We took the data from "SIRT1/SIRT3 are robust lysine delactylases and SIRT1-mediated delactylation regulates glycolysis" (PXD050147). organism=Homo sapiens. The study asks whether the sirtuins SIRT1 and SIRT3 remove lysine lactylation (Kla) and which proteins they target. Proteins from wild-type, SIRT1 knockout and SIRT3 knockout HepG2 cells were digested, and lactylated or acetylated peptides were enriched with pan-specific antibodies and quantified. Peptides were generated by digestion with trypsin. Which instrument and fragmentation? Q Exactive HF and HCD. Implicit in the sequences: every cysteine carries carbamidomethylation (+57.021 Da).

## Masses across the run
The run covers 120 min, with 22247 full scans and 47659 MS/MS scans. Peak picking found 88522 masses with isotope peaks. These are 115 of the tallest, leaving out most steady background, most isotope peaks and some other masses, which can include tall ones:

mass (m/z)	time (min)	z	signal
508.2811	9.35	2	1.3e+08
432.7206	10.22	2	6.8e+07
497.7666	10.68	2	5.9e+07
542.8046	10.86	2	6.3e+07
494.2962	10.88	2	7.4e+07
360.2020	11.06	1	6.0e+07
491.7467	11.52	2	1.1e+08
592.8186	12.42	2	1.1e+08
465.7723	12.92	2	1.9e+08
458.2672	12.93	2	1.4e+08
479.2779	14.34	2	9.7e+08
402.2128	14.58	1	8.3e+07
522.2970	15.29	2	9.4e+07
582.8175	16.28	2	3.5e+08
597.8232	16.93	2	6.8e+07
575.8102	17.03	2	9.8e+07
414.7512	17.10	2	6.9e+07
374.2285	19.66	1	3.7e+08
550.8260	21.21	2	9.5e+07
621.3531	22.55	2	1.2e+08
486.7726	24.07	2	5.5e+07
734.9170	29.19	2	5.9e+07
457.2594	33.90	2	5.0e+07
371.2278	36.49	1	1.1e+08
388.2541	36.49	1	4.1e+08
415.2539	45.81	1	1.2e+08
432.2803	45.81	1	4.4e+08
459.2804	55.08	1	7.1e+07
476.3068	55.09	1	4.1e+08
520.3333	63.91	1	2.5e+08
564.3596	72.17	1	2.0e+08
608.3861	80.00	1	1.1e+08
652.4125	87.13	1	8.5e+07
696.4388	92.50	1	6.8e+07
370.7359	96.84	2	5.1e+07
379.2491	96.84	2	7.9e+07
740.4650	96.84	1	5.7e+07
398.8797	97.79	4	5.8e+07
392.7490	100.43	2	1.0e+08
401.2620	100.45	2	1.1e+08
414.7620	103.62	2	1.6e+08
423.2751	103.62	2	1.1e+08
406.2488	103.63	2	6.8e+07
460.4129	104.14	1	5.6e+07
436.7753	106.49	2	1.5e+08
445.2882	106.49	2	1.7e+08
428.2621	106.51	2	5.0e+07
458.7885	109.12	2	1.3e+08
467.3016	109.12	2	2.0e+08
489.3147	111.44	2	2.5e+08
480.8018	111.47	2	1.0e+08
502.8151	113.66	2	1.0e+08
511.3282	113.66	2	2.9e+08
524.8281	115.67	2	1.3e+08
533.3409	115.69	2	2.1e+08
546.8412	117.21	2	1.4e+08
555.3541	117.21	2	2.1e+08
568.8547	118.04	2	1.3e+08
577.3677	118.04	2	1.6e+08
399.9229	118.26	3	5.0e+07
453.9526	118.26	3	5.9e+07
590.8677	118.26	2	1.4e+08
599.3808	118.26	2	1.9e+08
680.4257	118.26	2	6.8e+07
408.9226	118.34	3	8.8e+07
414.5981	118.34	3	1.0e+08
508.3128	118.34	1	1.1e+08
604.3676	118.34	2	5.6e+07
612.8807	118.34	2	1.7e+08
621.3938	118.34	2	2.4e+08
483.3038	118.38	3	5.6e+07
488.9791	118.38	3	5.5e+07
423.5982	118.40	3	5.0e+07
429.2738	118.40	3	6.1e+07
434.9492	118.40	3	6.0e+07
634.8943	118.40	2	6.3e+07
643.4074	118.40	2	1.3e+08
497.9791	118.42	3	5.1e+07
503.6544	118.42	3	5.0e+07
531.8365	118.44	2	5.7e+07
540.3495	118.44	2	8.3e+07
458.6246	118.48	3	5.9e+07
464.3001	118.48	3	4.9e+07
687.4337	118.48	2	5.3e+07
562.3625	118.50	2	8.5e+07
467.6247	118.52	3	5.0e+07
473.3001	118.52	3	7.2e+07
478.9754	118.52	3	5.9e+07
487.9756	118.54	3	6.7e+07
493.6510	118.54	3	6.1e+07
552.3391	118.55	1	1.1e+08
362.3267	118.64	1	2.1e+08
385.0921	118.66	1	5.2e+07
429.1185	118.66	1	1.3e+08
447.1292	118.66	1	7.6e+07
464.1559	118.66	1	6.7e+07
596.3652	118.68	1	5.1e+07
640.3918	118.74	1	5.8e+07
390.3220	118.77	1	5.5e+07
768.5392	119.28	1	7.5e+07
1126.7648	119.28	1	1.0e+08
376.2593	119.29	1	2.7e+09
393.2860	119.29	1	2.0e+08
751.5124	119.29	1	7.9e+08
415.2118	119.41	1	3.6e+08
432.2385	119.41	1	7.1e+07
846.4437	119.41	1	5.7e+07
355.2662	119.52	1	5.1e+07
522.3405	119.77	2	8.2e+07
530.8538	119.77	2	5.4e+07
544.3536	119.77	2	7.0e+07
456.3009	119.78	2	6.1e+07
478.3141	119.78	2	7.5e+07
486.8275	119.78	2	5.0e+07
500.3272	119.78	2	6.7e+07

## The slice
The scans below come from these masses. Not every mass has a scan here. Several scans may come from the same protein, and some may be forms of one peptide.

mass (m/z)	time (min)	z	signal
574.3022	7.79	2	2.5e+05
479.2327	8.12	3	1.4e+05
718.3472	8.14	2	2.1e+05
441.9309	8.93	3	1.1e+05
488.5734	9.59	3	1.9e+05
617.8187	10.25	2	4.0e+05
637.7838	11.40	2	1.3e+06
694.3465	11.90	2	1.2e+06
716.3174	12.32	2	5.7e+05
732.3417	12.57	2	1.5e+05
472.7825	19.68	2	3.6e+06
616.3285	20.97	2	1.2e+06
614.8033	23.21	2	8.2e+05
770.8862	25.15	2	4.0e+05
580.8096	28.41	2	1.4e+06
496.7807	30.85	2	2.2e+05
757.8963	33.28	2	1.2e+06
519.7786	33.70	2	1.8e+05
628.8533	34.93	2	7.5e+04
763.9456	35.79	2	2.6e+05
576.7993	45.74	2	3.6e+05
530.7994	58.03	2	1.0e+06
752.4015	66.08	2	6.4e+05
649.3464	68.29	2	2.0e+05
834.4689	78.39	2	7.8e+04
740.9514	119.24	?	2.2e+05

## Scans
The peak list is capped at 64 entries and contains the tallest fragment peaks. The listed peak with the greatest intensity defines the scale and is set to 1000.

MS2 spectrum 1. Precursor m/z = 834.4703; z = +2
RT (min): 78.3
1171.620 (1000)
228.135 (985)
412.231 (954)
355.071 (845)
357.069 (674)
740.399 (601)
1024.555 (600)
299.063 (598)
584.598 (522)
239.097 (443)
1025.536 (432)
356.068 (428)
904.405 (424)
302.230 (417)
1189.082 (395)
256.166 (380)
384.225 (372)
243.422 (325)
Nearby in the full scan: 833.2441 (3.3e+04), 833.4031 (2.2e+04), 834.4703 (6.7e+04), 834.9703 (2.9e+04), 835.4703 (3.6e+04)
Fragment assignments:
412.231  y3+
740.399  y5+
1024.555  y8+
1171.620  y9+
256.166  b3+
384.225  b4+
Leading candidate: GVVQLFNAVQK[+72.0211]HQK (uncertain, 40%) / something unlisted (uncertain, 60%)

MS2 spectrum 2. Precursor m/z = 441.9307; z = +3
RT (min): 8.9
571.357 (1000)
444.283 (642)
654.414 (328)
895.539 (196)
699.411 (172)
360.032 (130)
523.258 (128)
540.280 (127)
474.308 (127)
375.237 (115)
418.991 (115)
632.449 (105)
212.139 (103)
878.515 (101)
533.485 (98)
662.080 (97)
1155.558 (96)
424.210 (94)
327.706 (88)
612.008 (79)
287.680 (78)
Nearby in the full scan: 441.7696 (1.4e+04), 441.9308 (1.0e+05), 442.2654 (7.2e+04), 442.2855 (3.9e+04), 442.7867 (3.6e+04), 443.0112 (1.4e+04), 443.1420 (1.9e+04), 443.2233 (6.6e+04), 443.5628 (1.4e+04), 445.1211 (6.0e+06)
Fragment assignments:
375.237  y2+
474.308  y3+
571.357  y4+
699.411  y5+
895.539  y7+
878.515  y7-NH3+
Leading candidate: KDGKPVQPVK[+72.0211]R (favoured, 75%) / something unlisted (outside chance, 25%)

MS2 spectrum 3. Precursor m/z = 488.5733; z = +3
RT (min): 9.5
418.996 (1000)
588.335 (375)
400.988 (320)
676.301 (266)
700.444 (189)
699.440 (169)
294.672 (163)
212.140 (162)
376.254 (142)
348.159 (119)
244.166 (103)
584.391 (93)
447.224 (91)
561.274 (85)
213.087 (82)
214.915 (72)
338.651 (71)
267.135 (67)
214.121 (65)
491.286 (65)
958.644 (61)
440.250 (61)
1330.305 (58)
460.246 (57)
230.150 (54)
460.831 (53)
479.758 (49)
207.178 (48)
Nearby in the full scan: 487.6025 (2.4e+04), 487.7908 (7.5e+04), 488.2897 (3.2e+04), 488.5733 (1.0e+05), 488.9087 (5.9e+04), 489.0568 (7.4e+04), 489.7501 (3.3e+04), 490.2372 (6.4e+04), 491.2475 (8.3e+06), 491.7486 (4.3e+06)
Fragment assignments:
376.254  y3+
491.286  y4+
588.335  y5+
294.672  y5++
348.159  b2+
447.224  b3+
561.274  b4+
676.301  b5+
338.651  b5++
Leading candidate: K[+72.0211]M[+15.9949]VNDAEPDTKK (probable, 90%)

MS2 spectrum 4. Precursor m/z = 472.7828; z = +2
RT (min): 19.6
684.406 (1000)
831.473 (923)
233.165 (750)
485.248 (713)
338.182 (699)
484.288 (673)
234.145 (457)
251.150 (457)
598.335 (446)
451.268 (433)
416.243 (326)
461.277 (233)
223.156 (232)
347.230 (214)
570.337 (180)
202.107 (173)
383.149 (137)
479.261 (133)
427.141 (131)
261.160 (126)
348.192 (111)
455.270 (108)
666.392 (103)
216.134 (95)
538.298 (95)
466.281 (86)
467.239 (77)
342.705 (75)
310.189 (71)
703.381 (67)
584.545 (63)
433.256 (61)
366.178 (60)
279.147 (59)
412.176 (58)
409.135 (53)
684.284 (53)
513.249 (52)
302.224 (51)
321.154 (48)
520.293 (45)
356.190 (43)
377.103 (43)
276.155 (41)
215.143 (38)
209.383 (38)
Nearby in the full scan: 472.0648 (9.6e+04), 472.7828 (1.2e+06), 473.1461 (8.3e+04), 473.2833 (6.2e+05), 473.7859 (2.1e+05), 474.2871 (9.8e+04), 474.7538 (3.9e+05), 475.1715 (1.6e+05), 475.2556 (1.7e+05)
Fragment assignments:
234.145  y2+
347.230  y3+
484.288  y4+
684.406  y5+
342.705  y5++
831.473  y6+
416.243  y6++
261.160  b2+
461.277  b3+
598.335  b4+
216.134  y2-H2O+
466.281  y4-H2O+
666.392  y5-H2O+
233.165  a2+
570.337  a4+
223.156  int. HI-CO
251.150  int. HI
310.189  int. K[+72.0211]H-CO
338.182  int. K[+72.0211]H
348.192  int. FK[+72.0211]
451.268  int. K[+72.0211]HI
485.248  int. FK[+72.0211]H
538.298  int. K[+72.0211]HIS
Leading candidate: IFK[+72.0211]HISK (favoured, 75%) / something unlisted (outside chance, 25%)

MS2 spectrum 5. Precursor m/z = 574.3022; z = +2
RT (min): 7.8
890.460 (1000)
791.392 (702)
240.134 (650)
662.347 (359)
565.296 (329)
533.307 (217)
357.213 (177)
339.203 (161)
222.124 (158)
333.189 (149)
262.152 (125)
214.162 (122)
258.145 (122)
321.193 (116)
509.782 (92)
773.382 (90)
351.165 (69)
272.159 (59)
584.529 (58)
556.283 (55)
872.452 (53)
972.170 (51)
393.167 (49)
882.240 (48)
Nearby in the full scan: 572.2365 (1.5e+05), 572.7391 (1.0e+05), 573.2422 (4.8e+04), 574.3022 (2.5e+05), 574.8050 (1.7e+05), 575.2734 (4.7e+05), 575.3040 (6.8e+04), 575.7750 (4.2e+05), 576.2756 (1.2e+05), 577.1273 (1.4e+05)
Fragment assignments:
262.152  y2+
333.189  y3+
533.307  y4+
662.347  y5+
791.392  y6+
890.460  y7+
509.782  y8++
258.145  b2+
357.213  b3+
773.382  y6-H2O+
872.452  y7-H2O+
240.134  b2-H2O+
339.203  b3-H2O+
565.296  parent-H2O++
272.159  int. K[+72.0211]A
Leading candidate: EKVEEK[+72.0211]ASR (probable, 90%)

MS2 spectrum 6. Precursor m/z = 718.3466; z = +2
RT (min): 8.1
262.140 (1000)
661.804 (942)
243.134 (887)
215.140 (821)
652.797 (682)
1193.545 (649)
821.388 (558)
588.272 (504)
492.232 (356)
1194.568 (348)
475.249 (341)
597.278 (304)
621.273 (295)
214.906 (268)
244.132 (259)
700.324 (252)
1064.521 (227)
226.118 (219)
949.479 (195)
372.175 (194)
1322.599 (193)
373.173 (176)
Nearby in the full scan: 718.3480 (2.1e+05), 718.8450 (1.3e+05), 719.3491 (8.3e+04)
Fragment assignments:
262.140  y2+
492.232  y4+
621.273  y5+
821.388  y6+
949.479  y7+
475.249  y7++
1064.521  y8+
1193.545  y9+
597.278  y9++
1322.599  y10+
661.804  y10++
243.134  b2+
372.175  b3+
244.132  y2-H2O+
373.173  y3-H2O+
588.272  y9-H2O++
652.797  y10-H2O++
215.140  a2+
Leading candidate: IEEDKK[+72.0211]ETEDK (probable, 90%)

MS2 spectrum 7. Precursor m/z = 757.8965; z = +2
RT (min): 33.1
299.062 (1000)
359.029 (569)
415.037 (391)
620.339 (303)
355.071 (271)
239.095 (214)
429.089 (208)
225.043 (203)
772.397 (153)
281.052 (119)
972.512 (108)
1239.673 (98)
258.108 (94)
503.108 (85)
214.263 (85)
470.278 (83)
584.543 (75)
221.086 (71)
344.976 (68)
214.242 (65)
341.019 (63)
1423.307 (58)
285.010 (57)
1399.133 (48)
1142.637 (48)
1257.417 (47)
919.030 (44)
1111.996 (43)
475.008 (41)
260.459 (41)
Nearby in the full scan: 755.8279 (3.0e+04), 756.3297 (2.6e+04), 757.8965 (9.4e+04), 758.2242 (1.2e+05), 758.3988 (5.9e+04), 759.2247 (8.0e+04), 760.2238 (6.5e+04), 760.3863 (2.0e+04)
Fragment assignments:
470.278  y4+
772.397  y7+
972.512  y8+
1239.673  y11+
620.339  y11++
258.108  b3-H2O+
Leading candidate: SSTPGLK[+72.0211]SNTPTPR (uncertain, 40%) / something unlisted (uncertain, 60%)

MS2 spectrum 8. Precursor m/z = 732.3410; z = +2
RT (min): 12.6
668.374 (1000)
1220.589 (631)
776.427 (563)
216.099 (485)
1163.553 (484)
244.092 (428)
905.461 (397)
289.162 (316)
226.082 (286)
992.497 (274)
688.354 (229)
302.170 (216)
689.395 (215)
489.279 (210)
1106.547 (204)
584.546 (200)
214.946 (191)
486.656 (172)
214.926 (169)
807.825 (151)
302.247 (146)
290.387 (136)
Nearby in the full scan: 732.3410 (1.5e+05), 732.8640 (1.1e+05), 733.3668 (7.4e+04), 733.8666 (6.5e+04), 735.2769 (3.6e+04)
Fragment assignments:
289.162  y2+
489.279  y3+
689.395  y5+
776.427  y6+
905.461  y7+
992.497  y8+
1106.547  y9+
1220.589  y11+
244.092  b2+
226.082  b2-H2O+
216.099  a2+
Leading candidate: NEGGNSESSLK[+72.0211]NR (probable, 90%)

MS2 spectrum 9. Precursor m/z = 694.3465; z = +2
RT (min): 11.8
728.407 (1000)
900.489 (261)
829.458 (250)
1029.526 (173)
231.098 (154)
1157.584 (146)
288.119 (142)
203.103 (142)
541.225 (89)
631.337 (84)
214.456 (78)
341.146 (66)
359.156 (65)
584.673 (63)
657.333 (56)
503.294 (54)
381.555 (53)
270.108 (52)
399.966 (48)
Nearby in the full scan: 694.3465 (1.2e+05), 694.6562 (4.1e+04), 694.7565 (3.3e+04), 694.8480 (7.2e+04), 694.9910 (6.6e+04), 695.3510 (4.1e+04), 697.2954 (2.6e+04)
Fragment assignments:
503.294  y3+
728.407  y6+
829.458  y7+
900.489  y8+
1029.526  y9+
1157.584  y11+
231.098  b2+
288.119  b3+
359.156  b4+
270.108  b3-H2O+
341.146  b4-H2O+
541.225  b6-H2O+
203.103  a2+
Leading candidate: TEGAEATPGAQK[+72.0211]R (probable, 90%)

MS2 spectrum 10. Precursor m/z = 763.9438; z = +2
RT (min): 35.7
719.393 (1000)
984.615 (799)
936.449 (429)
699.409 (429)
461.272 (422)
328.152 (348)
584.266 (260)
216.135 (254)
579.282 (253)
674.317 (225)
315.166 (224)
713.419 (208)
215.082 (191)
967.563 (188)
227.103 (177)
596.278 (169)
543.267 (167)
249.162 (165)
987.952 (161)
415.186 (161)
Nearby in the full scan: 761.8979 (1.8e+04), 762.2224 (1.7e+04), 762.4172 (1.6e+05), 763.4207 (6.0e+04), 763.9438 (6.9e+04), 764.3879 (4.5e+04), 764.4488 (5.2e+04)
Fragment assignments:
461.272  y3+
984.615  y8+
713.419  y12++
328.152  b3+
415.186  b4+
543.267  b5+
967.563  b9+
Leading candidate: TPESKPTILVK[+72.0211]NK (favoured, 65%) / TPESKPTILVKNK[+72.0211] (outside chance, 10%) / something unlisted (outside chance, 25%)
These differ only in where the modification sits.

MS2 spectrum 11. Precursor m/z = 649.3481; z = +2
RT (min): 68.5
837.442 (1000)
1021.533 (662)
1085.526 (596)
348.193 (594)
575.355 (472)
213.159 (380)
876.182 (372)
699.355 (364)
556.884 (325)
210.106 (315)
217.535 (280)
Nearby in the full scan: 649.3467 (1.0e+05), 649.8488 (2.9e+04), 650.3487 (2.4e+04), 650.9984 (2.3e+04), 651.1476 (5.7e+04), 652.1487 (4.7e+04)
Fragment assignments:
575.355  y4+
837.442  y6+
1085.526  y8+
213.159  b2+
1021.533  y8-CH4SO+
Leading candidate: LVTM[+15.9949]FDK[+72.0211]LSR (uncertain, 40%) / something unlisted (uncertain, 60%)

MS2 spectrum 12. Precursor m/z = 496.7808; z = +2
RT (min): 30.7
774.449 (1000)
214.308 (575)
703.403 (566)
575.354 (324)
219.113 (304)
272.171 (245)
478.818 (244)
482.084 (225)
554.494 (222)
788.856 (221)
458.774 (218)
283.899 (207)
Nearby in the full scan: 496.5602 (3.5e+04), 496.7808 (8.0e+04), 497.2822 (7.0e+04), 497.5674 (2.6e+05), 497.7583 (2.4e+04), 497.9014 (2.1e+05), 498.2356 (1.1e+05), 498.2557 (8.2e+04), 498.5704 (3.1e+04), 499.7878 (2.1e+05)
Fragment assignments:
575.354  y5+
703.403  y6+
774.449  y7+
219.113  b2+
Leading candidate: AFAQKSNVK (favoured, 70%) / AFAQK[+72.0211]ISR (outside chance, 10%) / something unlisted (outside chance, 20%)
The fragments do not clearly separate these candidates.

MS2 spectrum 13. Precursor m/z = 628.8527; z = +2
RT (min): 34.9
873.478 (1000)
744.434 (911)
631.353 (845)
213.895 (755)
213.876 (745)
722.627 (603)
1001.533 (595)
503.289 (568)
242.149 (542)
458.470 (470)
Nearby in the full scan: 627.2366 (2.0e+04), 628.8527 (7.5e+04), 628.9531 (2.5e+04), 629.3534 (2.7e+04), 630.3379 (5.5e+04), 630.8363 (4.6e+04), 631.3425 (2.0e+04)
Fragment assignments:
503.289  y3+
631.353  y4+
744.434  y5+
873.478  y6+
1001.533  y7+
242.149  int. IQ
Leading candidate: AAIQELQQK[+72.0211]R (probable, 90%)

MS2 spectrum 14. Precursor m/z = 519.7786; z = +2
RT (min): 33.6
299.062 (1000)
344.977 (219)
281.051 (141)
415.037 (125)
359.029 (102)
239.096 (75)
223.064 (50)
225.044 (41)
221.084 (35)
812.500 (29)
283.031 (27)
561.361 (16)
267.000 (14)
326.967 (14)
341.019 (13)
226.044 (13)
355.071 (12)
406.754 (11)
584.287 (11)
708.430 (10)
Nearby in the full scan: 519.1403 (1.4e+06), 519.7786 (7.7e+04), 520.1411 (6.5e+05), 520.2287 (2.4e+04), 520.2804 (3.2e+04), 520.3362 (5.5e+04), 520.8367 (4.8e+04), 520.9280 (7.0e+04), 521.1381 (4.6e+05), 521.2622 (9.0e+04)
Fragment assignments:
561.361  y4+
708.430  y5+
Leading candidate: TNDFTK[+72.0211]IK (outside chance, 30%) / TNDFTKIK[+72.0211] (outside chance, 5%) / something unlisted (favoured, 65%)
These differ only in where the modification sits.

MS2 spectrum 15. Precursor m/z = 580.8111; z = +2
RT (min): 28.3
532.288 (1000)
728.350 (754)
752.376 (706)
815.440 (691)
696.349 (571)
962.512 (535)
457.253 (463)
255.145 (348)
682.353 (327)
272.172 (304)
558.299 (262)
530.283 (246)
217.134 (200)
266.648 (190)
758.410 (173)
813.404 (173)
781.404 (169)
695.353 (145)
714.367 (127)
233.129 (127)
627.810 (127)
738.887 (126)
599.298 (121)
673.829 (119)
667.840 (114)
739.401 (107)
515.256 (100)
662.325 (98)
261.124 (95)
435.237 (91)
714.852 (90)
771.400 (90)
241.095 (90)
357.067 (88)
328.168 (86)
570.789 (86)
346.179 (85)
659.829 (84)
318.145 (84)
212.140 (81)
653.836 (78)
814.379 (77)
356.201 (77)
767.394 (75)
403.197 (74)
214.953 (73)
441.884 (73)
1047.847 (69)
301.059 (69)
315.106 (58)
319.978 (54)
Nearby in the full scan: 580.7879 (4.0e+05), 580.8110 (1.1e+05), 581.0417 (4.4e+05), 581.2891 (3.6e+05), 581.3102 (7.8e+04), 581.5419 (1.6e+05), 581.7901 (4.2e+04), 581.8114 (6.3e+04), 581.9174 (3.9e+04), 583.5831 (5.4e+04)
Fragment assignments:
457.253  y4+
558.299  y5+
758.410  y6+
815.440  y7+
962.512  y8+
530.283  y9++
346.179  b3+
403.197  b4+
328.168  b3-H2O+
Leading candidate: TPFGK[+72.0211]TPGQR (probable, 90%)

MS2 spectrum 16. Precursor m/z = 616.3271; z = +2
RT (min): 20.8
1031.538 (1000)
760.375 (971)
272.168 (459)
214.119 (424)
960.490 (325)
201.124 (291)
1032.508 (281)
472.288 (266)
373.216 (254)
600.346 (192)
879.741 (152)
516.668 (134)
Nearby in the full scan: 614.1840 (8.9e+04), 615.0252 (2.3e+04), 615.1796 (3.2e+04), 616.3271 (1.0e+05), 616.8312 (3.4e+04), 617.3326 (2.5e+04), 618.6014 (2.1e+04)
Fragment assignments:
272.168  y2+
373.216  y3+
472.288  y4+
600.346  y5+
1031.538  y8+
201.124  b2+
760.375  b6+
960.490  b8+
Leading candidate: TVAK[+72.0211]CQVTPR (probable, 90%)

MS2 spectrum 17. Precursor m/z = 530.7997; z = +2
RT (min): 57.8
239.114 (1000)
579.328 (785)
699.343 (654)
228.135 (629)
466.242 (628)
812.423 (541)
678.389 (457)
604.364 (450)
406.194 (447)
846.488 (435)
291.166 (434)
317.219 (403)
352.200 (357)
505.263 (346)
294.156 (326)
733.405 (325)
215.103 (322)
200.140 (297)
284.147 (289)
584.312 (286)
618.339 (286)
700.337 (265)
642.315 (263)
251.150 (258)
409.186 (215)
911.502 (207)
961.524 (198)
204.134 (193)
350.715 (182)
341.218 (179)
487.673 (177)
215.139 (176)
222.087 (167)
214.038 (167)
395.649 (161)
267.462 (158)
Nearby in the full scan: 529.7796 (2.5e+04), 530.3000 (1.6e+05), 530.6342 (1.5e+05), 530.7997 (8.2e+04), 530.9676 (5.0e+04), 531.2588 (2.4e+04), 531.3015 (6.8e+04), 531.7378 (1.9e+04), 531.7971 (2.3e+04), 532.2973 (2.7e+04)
Fragment assignments:
204.134  y2+
317.219  y3+
604.364  y5+
733.405  y6+
846.488  y7+
961.524  y8+
215.103  b2+
Leading candidate: VDLESK[+72.0211]LGK (favoured, 75%) / something unlisted (outside chance, 25%)

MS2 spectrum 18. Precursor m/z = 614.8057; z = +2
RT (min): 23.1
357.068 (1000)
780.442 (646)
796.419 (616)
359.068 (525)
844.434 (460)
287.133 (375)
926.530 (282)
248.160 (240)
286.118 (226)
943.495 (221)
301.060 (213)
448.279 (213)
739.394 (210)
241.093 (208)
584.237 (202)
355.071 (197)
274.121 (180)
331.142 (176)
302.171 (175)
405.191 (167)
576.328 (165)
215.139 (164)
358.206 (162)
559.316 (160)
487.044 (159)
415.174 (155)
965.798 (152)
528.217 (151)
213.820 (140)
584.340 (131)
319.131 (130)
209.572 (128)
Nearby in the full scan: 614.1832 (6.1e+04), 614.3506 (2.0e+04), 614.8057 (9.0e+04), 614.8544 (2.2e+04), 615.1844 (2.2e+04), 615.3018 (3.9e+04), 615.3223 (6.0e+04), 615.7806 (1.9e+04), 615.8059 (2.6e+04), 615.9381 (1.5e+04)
Fragment assignments:
248.160  y2+
448.279  y3+
576.328  y4+
739.394  y5+
796.419  y6+
943.495  y7+
286.118  b5+
559.316  y4-NH3+
415.174  b6-H2O+
Leading candidate: GGGGGFGYQK[+72.0211]TK (probable, 90%)

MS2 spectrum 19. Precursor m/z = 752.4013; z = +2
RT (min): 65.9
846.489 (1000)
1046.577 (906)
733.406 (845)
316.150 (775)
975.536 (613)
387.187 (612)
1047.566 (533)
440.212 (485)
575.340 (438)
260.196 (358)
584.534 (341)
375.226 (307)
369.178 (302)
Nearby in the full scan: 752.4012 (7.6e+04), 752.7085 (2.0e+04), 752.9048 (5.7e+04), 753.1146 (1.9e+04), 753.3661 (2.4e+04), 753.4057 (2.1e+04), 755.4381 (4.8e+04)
Fragment assignments:
260.196  y2+
375.226  y3+
575.340  y4+
733.406  y6+
846.489  y7+
975.536  y8+
1046.577  y9+
316.150  b3+
387.187  b4+
369.178  b4-H2O+
440.212  b5-H2O+
Leading candidate: SVEAAAELSAK[+72.0211]DLK (probable, 90%)

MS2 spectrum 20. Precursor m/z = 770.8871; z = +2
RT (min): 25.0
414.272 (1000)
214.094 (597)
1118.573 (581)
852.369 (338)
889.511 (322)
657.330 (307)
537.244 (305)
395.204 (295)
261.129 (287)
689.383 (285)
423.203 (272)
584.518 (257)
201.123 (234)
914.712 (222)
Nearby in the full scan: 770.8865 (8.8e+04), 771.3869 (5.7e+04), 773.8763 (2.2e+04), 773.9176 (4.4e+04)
Fragment assignments:
414.272  y4+
689.383  y7+
889.511  y8+
1118.573  y10+
423.203  b4+
537.244  b5+
201.123  a2+
395.204  a4+
Leading candidate: DLGHNDK[+72.0211]SSTPGLK (uncertain, 40%) / something unlisted (uncertain, 60%)

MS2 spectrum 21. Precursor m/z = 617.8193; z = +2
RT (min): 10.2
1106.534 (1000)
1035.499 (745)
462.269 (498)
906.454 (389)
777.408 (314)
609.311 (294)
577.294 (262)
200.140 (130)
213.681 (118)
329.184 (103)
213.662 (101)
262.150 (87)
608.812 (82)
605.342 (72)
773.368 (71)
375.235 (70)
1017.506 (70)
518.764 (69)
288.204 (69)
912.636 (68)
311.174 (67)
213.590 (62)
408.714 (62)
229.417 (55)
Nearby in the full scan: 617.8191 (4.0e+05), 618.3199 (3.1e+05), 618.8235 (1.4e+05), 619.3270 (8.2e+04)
Fragment assignments:
262.150  y2+
375.235  y3+
462.269  y4+
577.294  y5+
777.408  y6+
906.454  y7+
1035.499  y8+
1106.534  y9+
200.140  b2+
329.184  b3+
773.368  b6+
311.174  b3-H2O+
608.812  parent-H2O++
609.311  parent-NH3++
Leading candidate: KAEEK[+72.0211]DSLSR (probable, 90%)

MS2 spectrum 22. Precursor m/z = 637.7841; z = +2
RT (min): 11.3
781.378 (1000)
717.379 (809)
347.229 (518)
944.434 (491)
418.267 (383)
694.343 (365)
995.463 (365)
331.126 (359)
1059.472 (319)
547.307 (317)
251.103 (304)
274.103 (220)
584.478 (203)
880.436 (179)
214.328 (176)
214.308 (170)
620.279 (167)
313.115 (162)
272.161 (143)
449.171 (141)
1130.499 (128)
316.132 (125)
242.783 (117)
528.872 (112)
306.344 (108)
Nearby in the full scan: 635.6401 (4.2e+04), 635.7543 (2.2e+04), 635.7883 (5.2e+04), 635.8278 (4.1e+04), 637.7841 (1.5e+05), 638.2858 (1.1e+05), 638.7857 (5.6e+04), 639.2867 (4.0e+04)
Fragment assignments:
347.229  y2+
418.267  y3+
547.307  y4+
694.343  y5+
781.378  y6+
944.434  y7+
1059.472  y8+
1130.499  y9+
331.126  b4+
717.379  y6-CH4SO+
880.436  y7-CH4SO+
995.463  y8-CH4SO+
313.115  b4-H2O+
251.103  int. YS
272.161  int. AK[+72.0211]
274.103  int. SAD
Leading candidate: GSADYSM[+15.9949]EAK[+72.0211]K (probable, 85%) / something unlisted (outside chance, 15%)

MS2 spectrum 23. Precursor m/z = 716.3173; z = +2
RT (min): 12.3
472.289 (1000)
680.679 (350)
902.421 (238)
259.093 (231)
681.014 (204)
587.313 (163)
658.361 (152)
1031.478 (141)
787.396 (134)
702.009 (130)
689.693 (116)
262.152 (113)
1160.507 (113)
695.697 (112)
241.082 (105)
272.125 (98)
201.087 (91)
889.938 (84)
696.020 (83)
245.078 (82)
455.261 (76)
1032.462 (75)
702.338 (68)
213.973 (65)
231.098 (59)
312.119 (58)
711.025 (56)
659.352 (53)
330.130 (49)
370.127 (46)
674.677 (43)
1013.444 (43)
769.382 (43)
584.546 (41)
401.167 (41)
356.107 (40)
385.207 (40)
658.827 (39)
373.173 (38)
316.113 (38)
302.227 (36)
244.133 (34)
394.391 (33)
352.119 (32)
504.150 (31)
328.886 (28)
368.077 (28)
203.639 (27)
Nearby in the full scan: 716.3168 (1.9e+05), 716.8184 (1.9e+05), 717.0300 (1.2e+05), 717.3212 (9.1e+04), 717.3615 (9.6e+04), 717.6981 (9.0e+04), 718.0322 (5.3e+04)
Fragment assignments:
472.289  y3+
587.313  y4+
787.396  y6+
902.421  y7+
1160.507  y9+
272.125  b3+
401.167  b4+
455.261  y3-NH3+
769.382  y6-H2O+
244.133  a3+
373.173  a4+
201.087  int. AE
231.098  int. EE-CO
241.082  int. EE-H2O
245.078  int. ED
259.093  int. EE
312.119  int. AEE-H2O
316.113  int. DEA
330.130  int. AEE
Leading candidate: AAEEEDEADPK[+72.0211]R (probable, 90%)

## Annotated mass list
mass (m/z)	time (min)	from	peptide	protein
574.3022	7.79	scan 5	EKVEEK[+72.0211]ASR	PTMS
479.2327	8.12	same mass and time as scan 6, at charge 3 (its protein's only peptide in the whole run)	IEEDKK[+72.0211]ETEDK	HDAC2 (rests on one peptide)
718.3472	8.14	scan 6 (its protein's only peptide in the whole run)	IEEDKK[+72.0211]ETEDK	HDAC2 (rests on one peptide)
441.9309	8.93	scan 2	KDGKPVQPVK[+72.0211]R (uncertain)	ZMAT2, if the peptide is right
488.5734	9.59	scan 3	K[+72.0211]M[+15.9949]VNDAEPDTKK	DDX18
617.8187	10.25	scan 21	KAEEK[+72.0211]DSLSR	TLE3
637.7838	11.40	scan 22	GSADYSM[+15.9949]EAK[+72.0211]K	TLE3
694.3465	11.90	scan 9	TEGAEATPGAQK[+72.0211]R	IFI16
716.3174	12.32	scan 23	AAEEEDEADPK[+72.0211]R	PTMS
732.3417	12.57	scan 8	NEGGNSESSLK[+72.0211]NR	MGA
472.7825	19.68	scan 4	IFK[+72.0211]HISK (uncertain)	DDX18, if the peptide is right
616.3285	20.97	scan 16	TVAK[+72.0211]CQVTPR	IFI16
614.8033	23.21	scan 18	GGGGGFGYQK[+72.0211]TK	DDX18
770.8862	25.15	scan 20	DLGHNDK[+72.0211]SSTPGLK (only a guess)	TLE3, if the peptide is right
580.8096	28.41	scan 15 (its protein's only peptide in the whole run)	TPFGK[+72.0211]TPGQR	SPIN1 (rests on one peptide)
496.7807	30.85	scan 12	AFAQKSNVK (uncertain)	-
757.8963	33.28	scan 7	SSTPGLK[+72.0211]SNTPTPR (only a guess)	TLE3, if the peptide is right
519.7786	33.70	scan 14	TNDFTK[+72.0211]IK (only a guess)	MGA, if the peptide is right
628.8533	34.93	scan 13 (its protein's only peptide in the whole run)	AAIQELQQK[+72.0211]R	CEP131 (rests on one peptide)
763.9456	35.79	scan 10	TPESKPTILVK[+72.0211]NK (uncertain)	RRP15, if the peptide is right
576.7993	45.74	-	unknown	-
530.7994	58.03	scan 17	VDLESK[+72.0211]LGK (uncertain)	ZMAT2, if the peptide is right
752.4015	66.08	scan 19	SVEAAAELSAK[+72.0211]DLK	PTMS
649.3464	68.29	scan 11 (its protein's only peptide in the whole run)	LVTM[+15.9949]FDK[+72.0211]LSR (only a guess)	RIC8A, if the peptide is right (rests on one peptide)
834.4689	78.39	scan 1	GVVQLFNAVQK[+72.0211]HQK (only a guess)	RRP15, if the peptide is right
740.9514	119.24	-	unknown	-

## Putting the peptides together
- Scans 3 and 18: 2 peptides of ATP-dependent RNA helicase DDX18 (DDX18, Q9NVP1). These scans cover residues 116-127 and 636-647 of its 670 residues. Scan 4 may belong here too.
- Scans 5, 19 and 23: 3 peptides of Parathymosin (PTMS, P20962). These scans cover residues 5-18, 22-30 and 82-93 of its 102 residues.
- Scans 9 and 16: 2 peptides of Gamma-interferon-inducible protein 16 (IFI16, Q16666). These scans cover residues 117-129 and 187-196 of its 785 residues.
- Scans 21 and 22: 2 peptides of Transducin-like enhancer protein 3 (TLE3, Q04726). These scans cover residues 216-226 and 228-237 of its 772 residues. Scans 7 and 20 may belong here too.